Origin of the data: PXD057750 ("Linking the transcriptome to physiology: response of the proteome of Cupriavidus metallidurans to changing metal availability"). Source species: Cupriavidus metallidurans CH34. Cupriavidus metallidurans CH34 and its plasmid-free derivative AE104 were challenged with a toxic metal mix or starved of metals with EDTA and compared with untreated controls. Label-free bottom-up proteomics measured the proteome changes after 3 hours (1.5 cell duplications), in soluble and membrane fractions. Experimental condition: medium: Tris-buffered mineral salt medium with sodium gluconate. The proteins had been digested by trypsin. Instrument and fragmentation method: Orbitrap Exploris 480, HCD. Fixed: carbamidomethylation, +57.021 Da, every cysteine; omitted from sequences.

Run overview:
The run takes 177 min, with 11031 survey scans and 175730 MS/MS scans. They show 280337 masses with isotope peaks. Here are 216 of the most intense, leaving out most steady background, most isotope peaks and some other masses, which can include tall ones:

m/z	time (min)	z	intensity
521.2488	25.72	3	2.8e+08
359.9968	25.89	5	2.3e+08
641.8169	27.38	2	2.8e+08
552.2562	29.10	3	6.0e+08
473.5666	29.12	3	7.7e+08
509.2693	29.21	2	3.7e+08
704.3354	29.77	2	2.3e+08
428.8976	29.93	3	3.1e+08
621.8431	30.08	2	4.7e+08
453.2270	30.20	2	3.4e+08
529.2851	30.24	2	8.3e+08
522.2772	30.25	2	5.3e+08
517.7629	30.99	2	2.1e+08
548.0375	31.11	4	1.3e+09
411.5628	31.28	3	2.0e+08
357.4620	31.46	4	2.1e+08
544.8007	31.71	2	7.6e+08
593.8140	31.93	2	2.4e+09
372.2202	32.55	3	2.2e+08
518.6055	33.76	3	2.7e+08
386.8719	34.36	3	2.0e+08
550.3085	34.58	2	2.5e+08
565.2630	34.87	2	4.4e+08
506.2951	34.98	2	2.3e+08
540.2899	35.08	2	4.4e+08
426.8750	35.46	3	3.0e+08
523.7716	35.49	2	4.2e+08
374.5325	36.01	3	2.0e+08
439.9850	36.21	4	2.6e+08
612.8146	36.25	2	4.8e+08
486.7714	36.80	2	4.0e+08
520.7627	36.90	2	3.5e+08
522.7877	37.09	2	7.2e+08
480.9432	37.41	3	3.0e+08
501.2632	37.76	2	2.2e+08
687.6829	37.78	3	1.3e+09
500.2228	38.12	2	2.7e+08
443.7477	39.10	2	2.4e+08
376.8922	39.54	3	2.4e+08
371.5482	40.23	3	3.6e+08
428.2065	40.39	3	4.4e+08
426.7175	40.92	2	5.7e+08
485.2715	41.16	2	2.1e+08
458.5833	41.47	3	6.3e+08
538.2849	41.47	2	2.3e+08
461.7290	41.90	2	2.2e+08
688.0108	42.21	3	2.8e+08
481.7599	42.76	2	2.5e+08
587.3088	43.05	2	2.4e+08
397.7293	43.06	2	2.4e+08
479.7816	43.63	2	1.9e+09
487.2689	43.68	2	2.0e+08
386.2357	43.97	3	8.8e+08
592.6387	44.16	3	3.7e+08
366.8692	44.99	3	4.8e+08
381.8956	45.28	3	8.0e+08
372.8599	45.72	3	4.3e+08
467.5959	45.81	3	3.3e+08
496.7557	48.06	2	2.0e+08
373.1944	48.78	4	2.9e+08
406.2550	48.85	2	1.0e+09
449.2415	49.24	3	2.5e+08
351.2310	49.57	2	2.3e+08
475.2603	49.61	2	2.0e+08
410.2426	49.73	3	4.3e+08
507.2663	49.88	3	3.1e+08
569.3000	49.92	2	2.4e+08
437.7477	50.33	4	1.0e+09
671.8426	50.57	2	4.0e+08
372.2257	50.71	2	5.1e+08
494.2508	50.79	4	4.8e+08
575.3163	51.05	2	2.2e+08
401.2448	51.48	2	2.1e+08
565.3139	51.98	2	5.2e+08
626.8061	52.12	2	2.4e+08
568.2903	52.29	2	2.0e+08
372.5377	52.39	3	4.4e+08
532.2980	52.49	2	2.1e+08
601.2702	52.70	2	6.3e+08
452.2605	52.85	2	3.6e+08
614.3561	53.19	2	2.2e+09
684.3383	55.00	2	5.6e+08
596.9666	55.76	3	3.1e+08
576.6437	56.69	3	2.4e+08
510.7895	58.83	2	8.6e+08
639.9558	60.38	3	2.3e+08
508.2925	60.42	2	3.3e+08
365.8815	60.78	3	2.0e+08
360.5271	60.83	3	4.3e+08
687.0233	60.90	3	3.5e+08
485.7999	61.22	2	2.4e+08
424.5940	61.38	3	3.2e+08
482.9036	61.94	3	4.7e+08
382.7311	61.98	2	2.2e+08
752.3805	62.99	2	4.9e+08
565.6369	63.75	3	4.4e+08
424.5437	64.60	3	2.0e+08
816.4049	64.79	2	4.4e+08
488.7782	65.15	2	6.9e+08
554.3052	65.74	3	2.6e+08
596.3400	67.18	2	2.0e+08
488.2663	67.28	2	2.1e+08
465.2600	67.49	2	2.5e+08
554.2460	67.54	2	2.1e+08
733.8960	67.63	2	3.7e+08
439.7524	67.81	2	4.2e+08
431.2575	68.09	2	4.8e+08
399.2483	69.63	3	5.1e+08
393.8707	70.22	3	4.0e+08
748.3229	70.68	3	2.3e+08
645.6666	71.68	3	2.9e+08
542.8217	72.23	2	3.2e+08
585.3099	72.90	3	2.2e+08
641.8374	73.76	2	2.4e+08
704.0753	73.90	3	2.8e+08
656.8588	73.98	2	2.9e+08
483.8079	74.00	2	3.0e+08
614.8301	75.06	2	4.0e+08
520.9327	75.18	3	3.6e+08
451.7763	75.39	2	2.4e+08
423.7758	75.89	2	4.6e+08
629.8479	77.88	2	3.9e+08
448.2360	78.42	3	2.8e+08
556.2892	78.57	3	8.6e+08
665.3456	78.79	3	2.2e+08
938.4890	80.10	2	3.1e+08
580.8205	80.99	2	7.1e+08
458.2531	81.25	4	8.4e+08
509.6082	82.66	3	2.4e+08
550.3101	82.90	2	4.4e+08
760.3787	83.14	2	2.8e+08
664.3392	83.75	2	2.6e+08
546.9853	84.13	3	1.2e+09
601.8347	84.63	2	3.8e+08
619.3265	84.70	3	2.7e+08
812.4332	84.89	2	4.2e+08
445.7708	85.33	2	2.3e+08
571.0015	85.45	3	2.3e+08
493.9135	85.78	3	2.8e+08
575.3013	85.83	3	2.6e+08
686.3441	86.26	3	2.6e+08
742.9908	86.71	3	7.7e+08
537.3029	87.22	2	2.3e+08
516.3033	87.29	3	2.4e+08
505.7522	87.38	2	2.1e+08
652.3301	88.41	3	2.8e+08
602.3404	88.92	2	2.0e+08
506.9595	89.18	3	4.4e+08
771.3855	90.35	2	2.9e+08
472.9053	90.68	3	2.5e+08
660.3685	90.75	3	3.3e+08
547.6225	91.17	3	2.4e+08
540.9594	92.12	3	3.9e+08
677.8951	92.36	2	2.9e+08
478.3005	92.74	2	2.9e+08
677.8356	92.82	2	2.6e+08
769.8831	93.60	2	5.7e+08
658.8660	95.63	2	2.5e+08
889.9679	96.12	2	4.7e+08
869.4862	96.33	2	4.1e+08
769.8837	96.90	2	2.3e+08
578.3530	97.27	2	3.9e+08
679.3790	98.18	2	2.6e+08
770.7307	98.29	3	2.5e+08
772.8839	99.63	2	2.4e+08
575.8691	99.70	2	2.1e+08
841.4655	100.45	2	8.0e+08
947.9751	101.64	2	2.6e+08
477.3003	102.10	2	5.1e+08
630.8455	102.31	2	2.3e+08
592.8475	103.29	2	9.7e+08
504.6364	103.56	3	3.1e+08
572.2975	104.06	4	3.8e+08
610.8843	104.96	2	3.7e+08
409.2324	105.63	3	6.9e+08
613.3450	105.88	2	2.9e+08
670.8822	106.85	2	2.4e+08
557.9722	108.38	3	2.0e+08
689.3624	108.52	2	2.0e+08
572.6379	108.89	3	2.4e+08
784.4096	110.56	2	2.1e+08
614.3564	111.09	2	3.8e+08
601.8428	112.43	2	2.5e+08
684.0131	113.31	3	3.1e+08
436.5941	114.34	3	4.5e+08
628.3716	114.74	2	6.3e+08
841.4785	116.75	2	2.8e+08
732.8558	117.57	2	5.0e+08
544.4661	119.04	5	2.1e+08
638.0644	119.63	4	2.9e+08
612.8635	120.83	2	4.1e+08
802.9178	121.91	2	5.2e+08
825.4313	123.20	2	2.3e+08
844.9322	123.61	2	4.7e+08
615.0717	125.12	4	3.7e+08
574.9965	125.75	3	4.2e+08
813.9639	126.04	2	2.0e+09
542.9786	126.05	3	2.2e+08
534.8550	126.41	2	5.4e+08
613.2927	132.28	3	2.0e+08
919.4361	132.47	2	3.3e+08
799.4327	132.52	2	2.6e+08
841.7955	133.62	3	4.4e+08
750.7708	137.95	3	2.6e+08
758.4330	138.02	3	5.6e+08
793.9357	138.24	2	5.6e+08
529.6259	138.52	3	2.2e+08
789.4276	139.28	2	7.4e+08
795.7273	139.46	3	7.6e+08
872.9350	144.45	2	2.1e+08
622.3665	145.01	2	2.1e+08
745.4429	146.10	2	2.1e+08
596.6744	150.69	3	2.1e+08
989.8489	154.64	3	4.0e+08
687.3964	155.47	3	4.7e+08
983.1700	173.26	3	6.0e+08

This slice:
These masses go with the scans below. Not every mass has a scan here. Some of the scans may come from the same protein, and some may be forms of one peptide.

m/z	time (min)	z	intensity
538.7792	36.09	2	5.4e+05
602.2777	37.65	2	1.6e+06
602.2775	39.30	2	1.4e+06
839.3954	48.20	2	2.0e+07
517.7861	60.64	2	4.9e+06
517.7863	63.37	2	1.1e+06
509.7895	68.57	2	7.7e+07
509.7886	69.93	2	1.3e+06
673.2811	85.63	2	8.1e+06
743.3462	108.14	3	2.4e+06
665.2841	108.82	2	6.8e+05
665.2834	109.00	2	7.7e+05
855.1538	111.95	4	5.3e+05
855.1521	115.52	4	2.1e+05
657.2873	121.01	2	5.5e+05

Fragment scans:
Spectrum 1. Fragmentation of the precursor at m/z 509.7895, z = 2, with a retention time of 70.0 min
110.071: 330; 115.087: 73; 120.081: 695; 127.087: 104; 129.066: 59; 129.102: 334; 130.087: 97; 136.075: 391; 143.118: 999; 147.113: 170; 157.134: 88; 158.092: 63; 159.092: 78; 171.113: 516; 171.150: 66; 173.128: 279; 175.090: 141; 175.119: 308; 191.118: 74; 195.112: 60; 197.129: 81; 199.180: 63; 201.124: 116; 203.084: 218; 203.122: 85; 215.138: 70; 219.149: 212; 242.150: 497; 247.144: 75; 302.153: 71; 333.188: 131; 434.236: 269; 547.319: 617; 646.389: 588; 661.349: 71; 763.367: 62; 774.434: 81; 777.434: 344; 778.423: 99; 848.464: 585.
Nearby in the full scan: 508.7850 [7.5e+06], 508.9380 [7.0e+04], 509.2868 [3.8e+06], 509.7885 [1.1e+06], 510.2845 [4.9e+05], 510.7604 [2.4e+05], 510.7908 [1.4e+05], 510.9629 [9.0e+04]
Interpreted peaks:
a2	143.118
y5	547.319
y6	646.389
y8	848.464
b2	171.113
b3	242.150
y7	777.434
y1	175.119
y4	434.236
int. AM	203.084
int. AM-CO	175.090
y3	333.188
int. LT-H2O	197.129
int. AMV	302.153
int. LT	215.138
y1-NH3	158.092
Peptide call: GIAMVLTGTR - 0.99

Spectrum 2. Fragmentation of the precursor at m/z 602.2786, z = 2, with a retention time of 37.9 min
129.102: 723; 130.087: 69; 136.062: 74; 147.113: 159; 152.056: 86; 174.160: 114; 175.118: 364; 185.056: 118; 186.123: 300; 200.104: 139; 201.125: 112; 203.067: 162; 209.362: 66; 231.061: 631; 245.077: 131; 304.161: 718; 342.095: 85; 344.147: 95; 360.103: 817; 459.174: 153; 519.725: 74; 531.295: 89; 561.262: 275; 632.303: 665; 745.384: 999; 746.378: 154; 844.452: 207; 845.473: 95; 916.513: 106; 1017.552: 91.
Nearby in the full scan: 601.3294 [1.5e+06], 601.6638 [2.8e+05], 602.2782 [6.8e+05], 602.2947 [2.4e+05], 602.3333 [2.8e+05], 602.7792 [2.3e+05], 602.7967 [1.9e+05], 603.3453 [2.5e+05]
Interpreted peaks:
y7	745.384
b3	360.103
y2	304.161
y6	632.303
b2	231.061
y1	175.118
y5	561.262
y8	844.452
a2	203.067
b4	459.174
int. DE	245.077
int. DEV	344.147
b3-H2O	342.095
Peptide call: DDEVIAAADER - 0.99

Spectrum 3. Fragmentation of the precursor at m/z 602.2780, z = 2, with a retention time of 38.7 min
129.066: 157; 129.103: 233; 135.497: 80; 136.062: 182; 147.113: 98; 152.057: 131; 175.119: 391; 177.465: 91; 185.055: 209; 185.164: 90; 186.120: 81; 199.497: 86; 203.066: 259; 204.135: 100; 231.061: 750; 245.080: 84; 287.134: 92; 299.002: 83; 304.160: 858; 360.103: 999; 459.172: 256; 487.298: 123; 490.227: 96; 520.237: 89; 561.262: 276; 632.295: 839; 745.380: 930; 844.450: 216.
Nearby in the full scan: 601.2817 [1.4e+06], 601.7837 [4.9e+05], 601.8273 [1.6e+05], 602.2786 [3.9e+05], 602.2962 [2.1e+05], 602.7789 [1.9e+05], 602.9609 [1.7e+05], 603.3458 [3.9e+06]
Same precursor as scan 2. Recurring here: scan 2's b3, b4, y1, y2, y5, y6, y7 and y8.
Interpreted peaks:
b3	360.103
y7	745.380
y2	304.160
y6	632.295
b2	231.061
y1	175.119
y5	561.262
a2	203.066
b4	459.172
y8	844.450
y4	490.227
y2-NH3	287.134
Peptide call: DDEVIAAADER - 0.99

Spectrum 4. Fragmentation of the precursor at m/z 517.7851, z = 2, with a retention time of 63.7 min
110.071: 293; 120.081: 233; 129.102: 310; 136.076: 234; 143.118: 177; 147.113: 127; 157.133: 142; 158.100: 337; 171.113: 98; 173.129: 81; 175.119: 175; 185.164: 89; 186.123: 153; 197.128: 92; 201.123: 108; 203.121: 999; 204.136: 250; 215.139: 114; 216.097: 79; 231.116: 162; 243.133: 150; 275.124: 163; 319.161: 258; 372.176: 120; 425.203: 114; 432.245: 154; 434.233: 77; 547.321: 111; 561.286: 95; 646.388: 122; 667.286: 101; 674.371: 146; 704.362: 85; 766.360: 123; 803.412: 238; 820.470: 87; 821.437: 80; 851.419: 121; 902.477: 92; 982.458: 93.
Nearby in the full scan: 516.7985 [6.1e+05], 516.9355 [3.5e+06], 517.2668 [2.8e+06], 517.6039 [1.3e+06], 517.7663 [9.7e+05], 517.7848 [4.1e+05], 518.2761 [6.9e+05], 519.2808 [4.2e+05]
Compared with scan 1, this peptide measures about 15.99 Da heavier. Shared peaks include scan 1's b2, y1, y4, y5 and y6.
Interpreted peaks:
a2	143.118
y1	175.119
y6	646.388
y5	547.321
b2	171.113
y4	434.233
Peptide call: GIAM[Oxidation]VLTGTR - 0.90
Probable co-eluting peptide: MVELEIDGK, 2+, precursor 517.26. Ions: y1 147.113, y2 204.136, b2 231.116, y3 319.161, y4 432.245, y5 561.286, y6 674.371, y7 803.412, y8 902.477

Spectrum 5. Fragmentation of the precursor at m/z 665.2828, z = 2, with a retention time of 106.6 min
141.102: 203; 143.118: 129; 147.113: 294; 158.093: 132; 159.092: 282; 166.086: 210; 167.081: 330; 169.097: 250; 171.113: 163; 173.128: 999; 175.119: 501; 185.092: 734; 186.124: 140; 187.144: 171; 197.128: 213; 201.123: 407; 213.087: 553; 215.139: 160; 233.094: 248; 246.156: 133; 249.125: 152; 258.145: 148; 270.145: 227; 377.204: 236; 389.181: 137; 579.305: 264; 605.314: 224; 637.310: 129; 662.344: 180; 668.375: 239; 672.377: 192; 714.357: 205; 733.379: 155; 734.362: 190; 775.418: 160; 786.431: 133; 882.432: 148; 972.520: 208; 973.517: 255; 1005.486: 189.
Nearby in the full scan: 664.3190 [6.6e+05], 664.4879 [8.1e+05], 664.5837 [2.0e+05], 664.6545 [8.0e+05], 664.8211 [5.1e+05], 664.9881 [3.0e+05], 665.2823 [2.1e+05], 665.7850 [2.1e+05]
Interpreted peaks:
y1	175.119
Imm-W	159.092
y4	579.305
a2	233.094
y8-CH4SO	1005.486
y5-CH4SO	662.344
y1-NH3	158.093
Peptide call: EMDDLM[Oxidation]FAWR - 0.55

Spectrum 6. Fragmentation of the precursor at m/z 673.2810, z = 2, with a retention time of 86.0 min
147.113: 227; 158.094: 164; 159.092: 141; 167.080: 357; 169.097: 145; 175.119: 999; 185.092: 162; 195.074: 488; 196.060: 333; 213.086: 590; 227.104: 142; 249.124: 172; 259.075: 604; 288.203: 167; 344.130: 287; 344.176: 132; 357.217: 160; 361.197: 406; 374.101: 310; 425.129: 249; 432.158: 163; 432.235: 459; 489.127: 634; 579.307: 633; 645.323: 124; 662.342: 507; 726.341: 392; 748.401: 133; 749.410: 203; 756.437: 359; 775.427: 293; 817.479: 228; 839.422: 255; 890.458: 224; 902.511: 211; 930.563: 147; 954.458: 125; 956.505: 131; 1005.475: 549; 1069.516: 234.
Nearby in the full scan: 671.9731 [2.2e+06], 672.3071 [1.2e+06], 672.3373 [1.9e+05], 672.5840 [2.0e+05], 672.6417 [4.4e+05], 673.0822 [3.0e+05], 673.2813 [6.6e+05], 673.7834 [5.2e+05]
Interpreted peaks:
y1	175.119
b4-H2O	489.127
y4	579.307
b2-H2O	259.075
b2-CH4SO	213.086
y8-CH4SO	1005.475
y5-CH4SO	662.342
y3	432.235
y2	361.197
y5	726.341
b3-H2O	374.101
y6-CH4SO	775.427
y6	839.422
y7-CH4SO	890.458
y1-NH3	158.094
Imm-W	159.092
y2-NH3	344.176
y7	954.458
Peptide call: EM[Oxidation]DDLM[Oxidation]FAWR - 0.99

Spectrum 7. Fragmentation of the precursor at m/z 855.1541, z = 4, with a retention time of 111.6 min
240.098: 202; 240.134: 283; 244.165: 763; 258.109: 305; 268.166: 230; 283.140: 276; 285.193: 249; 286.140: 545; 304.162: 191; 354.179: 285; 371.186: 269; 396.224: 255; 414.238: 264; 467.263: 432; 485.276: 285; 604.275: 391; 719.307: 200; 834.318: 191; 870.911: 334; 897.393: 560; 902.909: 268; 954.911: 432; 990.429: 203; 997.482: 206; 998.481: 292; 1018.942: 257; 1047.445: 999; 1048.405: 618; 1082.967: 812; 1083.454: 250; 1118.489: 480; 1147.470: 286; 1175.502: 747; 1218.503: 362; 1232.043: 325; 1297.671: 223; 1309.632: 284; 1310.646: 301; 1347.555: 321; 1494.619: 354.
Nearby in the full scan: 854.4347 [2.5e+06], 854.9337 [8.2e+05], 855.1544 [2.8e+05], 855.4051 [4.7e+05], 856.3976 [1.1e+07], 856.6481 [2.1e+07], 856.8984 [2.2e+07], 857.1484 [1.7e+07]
Interpreted peaks:
b3	286.140
y17-CH4SO(2+)	870.911
y17(2+)	902.909
y2	304.162
Peptide call: DGLDVVVDAGATCVIQPGGSM[Oxidation]RDDEVIAAADER - 0.60

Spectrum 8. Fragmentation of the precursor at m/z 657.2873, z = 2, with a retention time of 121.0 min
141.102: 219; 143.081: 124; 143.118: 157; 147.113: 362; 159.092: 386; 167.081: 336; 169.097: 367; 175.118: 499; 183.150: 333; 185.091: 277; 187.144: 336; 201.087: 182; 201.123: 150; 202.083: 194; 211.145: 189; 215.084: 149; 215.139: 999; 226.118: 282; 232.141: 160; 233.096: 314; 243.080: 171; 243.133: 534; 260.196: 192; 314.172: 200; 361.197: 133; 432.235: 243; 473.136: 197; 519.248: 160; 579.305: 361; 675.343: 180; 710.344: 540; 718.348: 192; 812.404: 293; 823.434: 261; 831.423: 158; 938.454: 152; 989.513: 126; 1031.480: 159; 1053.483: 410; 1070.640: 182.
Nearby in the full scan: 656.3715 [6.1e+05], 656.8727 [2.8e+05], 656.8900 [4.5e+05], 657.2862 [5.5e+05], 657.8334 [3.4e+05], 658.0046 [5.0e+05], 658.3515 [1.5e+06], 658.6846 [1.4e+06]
Against scan 6, this peptide measures about 31.99 Da lighter. Shared peaks include scan 6's y1, y2, y3 and y4.
Interpreted peaks:
y5	710.344
y1	175.118
y8	1053.483
Imm-W	159.092
y4	579.305
a2	233.096
y6	823.434
y3	432.235
b4-H2O	473.136
b2-H2O	243.080
y7	938.454
y2	361.197
Peptide call: EMDDLMFAWR - 0.99

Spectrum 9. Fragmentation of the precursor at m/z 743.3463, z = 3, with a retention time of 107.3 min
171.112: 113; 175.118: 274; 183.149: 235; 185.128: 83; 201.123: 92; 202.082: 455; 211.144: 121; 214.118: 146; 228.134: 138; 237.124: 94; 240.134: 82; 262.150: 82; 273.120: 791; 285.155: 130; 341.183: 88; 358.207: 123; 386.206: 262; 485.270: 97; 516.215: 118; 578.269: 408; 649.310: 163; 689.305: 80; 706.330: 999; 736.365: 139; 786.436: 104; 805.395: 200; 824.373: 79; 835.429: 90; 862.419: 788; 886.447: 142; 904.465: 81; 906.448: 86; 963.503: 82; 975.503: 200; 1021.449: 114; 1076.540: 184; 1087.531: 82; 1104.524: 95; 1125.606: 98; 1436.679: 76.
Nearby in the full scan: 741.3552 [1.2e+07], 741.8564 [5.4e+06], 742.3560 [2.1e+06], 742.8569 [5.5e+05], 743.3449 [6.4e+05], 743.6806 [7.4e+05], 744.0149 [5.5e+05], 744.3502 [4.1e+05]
Interpreted peaks:
y7	706.330
b3	273.120
y9	862.419
b2	202.082
y5	578.269
y1	175.118
b4	386.206
y8	805.395
y10	975.503
y11	1076.540
y6	649.310
int. GVG	214.118
int. VGA	228.134
int. GVGA	285.155
a4	358.207
b10	1021.449
int. LG	171.112
b5	485.270
int. AI	185.128
y2	262.150
y7-NH3	689.305
y15	1436.679
Peptide call: SNAIVFCGN[Deamidated]GMTLGVGAGQMSR - 0.90

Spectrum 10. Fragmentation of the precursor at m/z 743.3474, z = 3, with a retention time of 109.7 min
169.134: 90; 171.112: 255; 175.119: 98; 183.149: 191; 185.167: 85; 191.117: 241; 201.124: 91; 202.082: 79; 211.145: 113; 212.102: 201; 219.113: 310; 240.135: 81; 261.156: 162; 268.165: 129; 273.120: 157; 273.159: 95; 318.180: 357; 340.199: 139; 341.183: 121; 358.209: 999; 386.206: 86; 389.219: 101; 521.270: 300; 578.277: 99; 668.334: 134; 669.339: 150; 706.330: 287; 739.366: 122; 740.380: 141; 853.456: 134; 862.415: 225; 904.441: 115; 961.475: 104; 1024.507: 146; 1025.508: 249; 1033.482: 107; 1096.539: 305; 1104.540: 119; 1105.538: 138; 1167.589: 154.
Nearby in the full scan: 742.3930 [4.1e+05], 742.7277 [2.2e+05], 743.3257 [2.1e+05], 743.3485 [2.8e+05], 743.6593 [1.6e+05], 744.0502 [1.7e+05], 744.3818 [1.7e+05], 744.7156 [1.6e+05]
Same precursor as scan 9, but 2 min later. The peaks in common include scan 9's b2, b3, b4, y1, y5, y7 and y9.
Interpreted peaks:
a4	358.209
y7	706.330
y9	862.415
b3	273.120
y5	578.277
y1	175.119
b4	386.206
b2	202.082
Peptide call: SNAIVFCGN[Deamidated]GMTLGVGAGQMSR - 0.85

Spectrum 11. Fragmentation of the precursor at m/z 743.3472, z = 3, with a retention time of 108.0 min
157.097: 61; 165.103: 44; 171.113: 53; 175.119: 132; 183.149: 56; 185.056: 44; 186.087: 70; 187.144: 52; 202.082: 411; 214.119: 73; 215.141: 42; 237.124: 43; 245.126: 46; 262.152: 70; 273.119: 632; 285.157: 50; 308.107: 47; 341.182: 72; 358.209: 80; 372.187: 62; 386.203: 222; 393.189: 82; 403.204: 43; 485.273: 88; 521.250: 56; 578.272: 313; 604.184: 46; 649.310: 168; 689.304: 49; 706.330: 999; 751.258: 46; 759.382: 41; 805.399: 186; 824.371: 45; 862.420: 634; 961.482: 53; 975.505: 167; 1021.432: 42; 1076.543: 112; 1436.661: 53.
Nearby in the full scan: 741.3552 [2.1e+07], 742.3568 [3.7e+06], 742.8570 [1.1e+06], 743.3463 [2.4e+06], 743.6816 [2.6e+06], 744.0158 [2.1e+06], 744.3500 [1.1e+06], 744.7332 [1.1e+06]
Same precursor as scan 10, but 2 min earlier. The peaks in common include scan 10's b2, b3, b4, y1, y5, y7 and y9.
Interpreted peaks:
y7	706.330
y9	862.420
b3	273.119
b2	202.082
y5	578.272
b4	386.203
y8	805.399
y6	649.310
y10	975.505
y1	175.119
y11	1076.543
b5	485.273
y3	393.189
a4	358.209
int. GVG	214.119
int. NA	186.087
y2	262.152
int. GV	157.097
y4	521.250
int. LG	171.113
y15	1436.661
int. TL-CO	187.144
int. GVGA	285.157
y7-NH3	689.304
int. FC	308.107
a3	245.126
b2-NH3	185.056
y8(2+)	403.204
b10	1021.432
int. TL	215.141
Peptide call: SNAIVFCGN[Deamidated]GMTLGVGAGQMSR - 0.95

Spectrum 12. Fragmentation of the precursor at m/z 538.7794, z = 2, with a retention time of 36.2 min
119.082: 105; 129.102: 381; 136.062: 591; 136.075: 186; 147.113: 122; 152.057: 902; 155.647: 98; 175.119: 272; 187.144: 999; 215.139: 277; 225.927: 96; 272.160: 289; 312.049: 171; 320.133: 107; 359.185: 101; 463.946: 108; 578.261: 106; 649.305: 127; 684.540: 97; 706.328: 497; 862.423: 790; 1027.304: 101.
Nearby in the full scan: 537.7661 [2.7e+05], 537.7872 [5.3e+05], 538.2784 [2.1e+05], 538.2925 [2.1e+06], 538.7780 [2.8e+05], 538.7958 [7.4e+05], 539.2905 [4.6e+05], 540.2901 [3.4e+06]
Against scan 9, this peptide measures about 1151.47 Da lighter. Recurring here: that scan's y1, y6, y7 and y9.
Interpreted peaks:
a2	187.144
y9	862.423
y7	706.328
b3	272.160
b2	215.139
y1	175.119
y6	649.305
Peptide call: TLGVGAGQMSR - 0.99

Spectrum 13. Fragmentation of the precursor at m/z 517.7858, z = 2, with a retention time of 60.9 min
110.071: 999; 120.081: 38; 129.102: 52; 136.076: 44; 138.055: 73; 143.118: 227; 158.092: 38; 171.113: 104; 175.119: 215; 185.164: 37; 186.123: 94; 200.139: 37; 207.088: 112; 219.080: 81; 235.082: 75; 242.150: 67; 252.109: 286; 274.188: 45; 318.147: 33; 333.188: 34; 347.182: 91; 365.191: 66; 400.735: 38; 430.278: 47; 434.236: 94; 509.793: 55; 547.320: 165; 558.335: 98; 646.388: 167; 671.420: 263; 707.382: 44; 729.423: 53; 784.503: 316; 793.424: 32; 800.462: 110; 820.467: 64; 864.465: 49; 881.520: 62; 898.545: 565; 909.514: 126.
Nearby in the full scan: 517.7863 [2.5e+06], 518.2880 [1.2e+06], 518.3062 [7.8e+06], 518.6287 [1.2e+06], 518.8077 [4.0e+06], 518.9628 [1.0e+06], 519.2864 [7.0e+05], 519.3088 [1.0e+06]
Same precursor as scan 4, but 3 min earlier. Shared peaks include that scan's b2, y1, y4, y5 and y6.
Interpreted peaks:
a2	143.118
y1	175.119
y6	646.388
y5	547.320
y8-CH4SO	800.462
b2	171.113
y4	434.236
b3	242.150
y7-CH4SO	729.423
y8	864.465
y1-NH3	158.092
y3	333.188
int. AM[Oxidation]V	318.147
y7	793.424
Peptide call: GIAM[Oxidation]VLTGTR - 0.99
Probable co-eluting peptide: HNILQALAR, 2+, precursor 518.31. Ions: b2 252.109, b3 365.191, y4 430.278, y5 558.335, y6 671.420, y7 784.503, y8 898.545

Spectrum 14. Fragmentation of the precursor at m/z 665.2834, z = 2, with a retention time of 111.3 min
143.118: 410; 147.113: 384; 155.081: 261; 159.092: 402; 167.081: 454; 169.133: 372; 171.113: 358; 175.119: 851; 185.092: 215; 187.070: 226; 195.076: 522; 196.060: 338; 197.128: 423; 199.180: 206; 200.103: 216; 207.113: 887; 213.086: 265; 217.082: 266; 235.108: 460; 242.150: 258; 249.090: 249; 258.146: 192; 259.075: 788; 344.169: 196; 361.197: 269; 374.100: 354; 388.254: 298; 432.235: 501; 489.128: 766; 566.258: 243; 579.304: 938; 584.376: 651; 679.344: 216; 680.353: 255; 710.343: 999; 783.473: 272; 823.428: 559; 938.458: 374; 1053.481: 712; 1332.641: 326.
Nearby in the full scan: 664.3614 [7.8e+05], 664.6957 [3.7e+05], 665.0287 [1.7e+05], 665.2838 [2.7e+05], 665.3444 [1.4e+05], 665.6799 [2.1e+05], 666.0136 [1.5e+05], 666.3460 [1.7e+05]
Against scan 6, the neutral mass is about 16.00 Da lighter. The peaks in common include scan 6's y1, y2, y3 and y4. Shifted by that mass: that scan's y5 to 710.343, y6 to 823.428, y7 to 938.458.
Interpreted peaks:
y5	710.343
y4	579.304
y1	175.119
b2-H2O	259.075
b4-H2O	489.128
y8	1053.481
y6	823.428
y3	432.235
Imm-W	159.092
y7	938.458
b3-H2O	374.100
y2	361.197
b2-CH4SO	213.086
a2	249.090
y2-NH3	344.169
Peptide call: EM[Oxidation]DDLMFAWR - 0.99

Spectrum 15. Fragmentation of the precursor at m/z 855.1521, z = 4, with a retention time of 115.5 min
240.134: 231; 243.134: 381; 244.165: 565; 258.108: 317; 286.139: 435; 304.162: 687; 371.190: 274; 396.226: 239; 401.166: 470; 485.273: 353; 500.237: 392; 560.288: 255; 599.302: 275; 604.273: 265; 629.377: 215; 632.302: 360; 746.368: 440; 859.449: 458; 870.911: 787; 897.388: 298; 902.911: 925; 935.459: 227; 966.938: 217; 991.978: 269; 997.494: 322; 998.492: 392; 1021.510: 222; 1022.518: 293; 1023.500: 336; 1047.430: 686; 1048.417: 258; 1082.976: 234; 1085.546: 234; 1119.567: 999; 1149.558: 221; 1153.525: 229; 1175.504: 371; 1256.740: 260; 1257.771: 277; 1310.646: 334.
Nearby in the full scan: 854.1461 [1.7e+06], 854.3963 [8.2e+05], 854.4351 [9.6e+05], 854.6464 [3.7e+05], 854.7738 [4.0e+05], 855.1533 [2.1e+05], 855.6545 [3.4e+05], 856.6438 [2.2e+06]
Interpreted peaks:
y17(2+)	902.911
y17-CH4SO(2+)	870.911
y2	304.162
b4	401.166
b3	286.139
b5	500.237
y6	632.302
y19(2+)	1023.500
int. AAD	258.108
b6	599.302
int. IQPG	396.226
y18(2+)	966.938
Peptide call: DGLDVVVDAGATCVIQPGGSM[Oxidation]RDDEVIAAADER - 0.90
Probable co-eluting peptide: IELSSSQQTEINLPYITADASGPK, 3+, precursor 854.77. Ions: b2 243.134, y2 244.165, y8 746.368, y9 859.449, y10 1022.518, y11 1119.567

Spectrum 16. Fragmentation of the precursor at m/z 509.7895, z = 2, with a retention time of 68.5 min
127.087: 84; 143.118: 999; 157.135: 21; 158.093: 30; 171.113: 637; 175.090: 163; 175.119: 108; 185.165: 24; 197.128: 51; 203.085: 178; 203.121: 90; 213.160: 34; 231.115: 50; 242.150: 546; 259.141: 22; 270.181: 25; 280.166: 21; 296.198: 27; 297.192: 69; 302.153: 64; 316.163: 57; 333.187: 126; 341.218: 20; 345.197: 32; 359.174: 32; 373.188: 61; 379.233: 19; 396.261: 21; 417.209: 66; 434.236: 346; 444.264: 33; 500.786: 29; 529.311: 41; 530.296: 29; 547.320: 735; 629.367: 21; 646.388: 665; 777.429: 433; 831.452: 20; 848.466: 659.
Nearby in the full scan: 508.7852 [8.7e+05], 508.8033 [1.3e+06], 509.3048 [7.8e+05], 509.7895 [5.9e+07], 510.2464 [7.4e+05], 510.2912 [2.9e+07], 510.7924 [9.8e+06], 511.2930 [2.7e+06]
The same precursor as scan 1. Recurring here: that scan's b3, y1, y3, y4, y5, y6, y7 and y8.
Interpreted peaks:
a2	143.118
y5	547.320
y6	646.388
y8	848.466
b2	171.113
b3	242.150
y7	777.429
y4	434.236
int. AM	203.085
int. AM-CO	175.090
y3	333.187
y1	175.119
int. MV-CO	203.121
y4-NH3	417.209
int. AMV	302.153
b4	373.188
y3-NH3	316.163
int. MV	231.115
y5-H2O	529.311
int. VL	213.160
a4	345.197
y1-NH3	158.093
p-H2O(2+)	500.786
y5-NH3	530.296
int. VL-CO	185.165
y2-NH3	259.141
y6-NH3	629.367
Peptide call: GIAMVLTGTR - 0.99

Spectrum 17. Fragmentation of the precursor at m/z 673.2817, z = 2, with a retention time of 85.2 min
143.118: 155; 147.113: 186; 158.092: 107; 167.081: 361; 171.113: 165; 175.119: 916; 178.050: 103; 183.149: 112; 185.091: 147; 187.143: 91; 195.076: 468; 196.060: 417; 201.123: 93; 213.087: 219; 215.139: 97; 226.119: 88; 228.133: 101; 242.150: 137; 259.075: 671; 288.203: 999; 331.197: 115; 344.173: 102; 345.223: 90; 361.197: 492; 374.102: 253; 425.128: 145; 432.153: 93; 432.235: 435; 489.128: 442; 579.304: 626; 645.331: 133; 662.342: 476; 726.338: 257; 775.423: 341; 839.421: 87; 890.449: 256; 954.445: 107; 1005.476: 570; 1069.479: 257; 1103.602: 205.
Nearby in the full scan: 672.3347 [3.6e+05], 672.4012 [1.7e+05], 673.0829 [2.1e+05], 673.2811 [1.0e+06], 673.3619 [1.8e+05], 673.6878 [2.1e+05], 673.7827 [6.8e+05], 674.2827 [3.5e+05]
The same precursor as scan 6. The peaks in common include that scan's y1, y2, y3, y4, y5, y6 and y7.
Interpreted peaks:
y1	175.119
b2-H2O	259.075
y4	579.304
y8-CH4SO	1005.476
y2	361.197
y5-CH4SO	662.342
b4-H2O	489.128
y3	432.235
y6-CH4SO	775.423
y5	726.338
y8	1069.479
y7-CH4SO	890.449
b3-H2O	374.102
b2-CH4SO	213.087
y1-NH3	158.092
y7	954.445
y2-NH3	344.173
y6	839.421
Peptide call: EM[Oxidation]DDLM[Oxidation]FAWR - 0.99

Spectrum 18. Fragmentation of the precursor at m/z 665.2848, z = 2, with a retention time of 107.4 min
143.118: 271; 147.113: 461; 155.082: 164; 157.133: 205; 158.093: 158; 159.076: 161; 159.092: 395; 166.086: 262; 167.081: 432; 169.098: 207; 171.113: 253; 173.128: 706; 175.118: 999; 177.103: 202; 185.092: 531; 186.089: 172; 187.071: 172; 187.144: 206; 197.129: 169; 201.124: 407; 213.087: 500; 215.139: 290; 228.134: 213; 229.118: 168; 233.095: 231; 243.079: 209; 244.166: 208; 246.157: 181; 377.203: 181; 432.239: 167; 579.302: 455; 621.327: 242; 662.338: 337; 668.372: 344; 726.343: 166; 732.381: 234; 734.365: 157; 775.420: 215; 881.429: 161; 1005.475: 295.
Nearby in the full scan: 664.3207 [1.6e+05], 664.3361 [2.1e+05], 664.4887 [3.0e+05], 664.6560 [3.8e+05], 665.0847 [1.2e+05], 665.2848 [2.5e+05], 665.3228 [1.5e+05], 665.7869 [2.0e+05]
Same precursor as scan 14, but 4 min earlier. A modification may sit on another residue here, which would move the fragments between the two sites. Recurring here: scan 14's y1, y3 and y4.
Interpreted peaks:
y1	175.118
y4	579.302
Imm-W	159.092
y5-CH4SO	662.338
y8-CH4SO	1005.475
a2	233.095
y6-CH4SO	775.420
b2-H2O	243.079
y3	432.239
y5	726.343
y1-NH3	158.093
Peptide call: EMDDLM[Oxidation]FAWR - 0.90

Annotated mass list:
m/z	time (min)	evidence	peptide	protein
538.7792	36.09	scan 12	TLGVGAGQMSR	purH
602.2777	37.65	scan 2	DDEVIAAADER	purH
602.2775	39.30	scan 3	DDEVIAAADER	purH
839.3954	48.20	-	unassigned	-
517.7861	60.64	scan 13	GIAM[Oxidation]VLTGTR	purH
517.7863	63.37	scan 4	GIAM[Oxidation]VLTGTR	purH
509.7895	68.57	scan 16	GIAMVLTGTR	purH
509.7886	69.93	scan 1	GIAMVLTGTR	purH
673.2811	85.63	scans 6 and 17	EM[Oxidation]DDLM[Oxidation]FAWR	purH
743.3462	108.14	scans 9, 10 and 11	SNAIVFCGN[Deamidated]GMTLGVGAGQMSR	purH
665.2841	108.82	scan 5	EMDDLM[Oxidation]FAWR (uncertain)	purH, if the peptide is right
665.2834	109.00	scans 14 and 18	EM[Oxidation]DDLMFAWR	purH
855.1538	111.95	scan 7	DGLDVVVDAGATCVIQPGGSM[Oxidation]RDDEVIAAADER (uncertain)	purH, if the peptide is right
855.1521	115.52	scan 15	DGLDVVVDAGATCVIQPGGSM[Oxidation]RDDEVIAAADER	purH
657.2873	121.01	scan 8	EMDDLMFAWR	purH

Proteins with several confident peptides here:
- Scans 1, 2, 3, 4, 6, 8, 9, 10, 11, 12, 13, 14, 15, 16, 17 and 18: 6 peptides of Bifunctional purine biosynthesis protein PurH (purH, Q1LRB3). These scans cover residues 408-417, 424-445 and 478-520 of its 524 residues. Scans 5 and 7 may belong here too.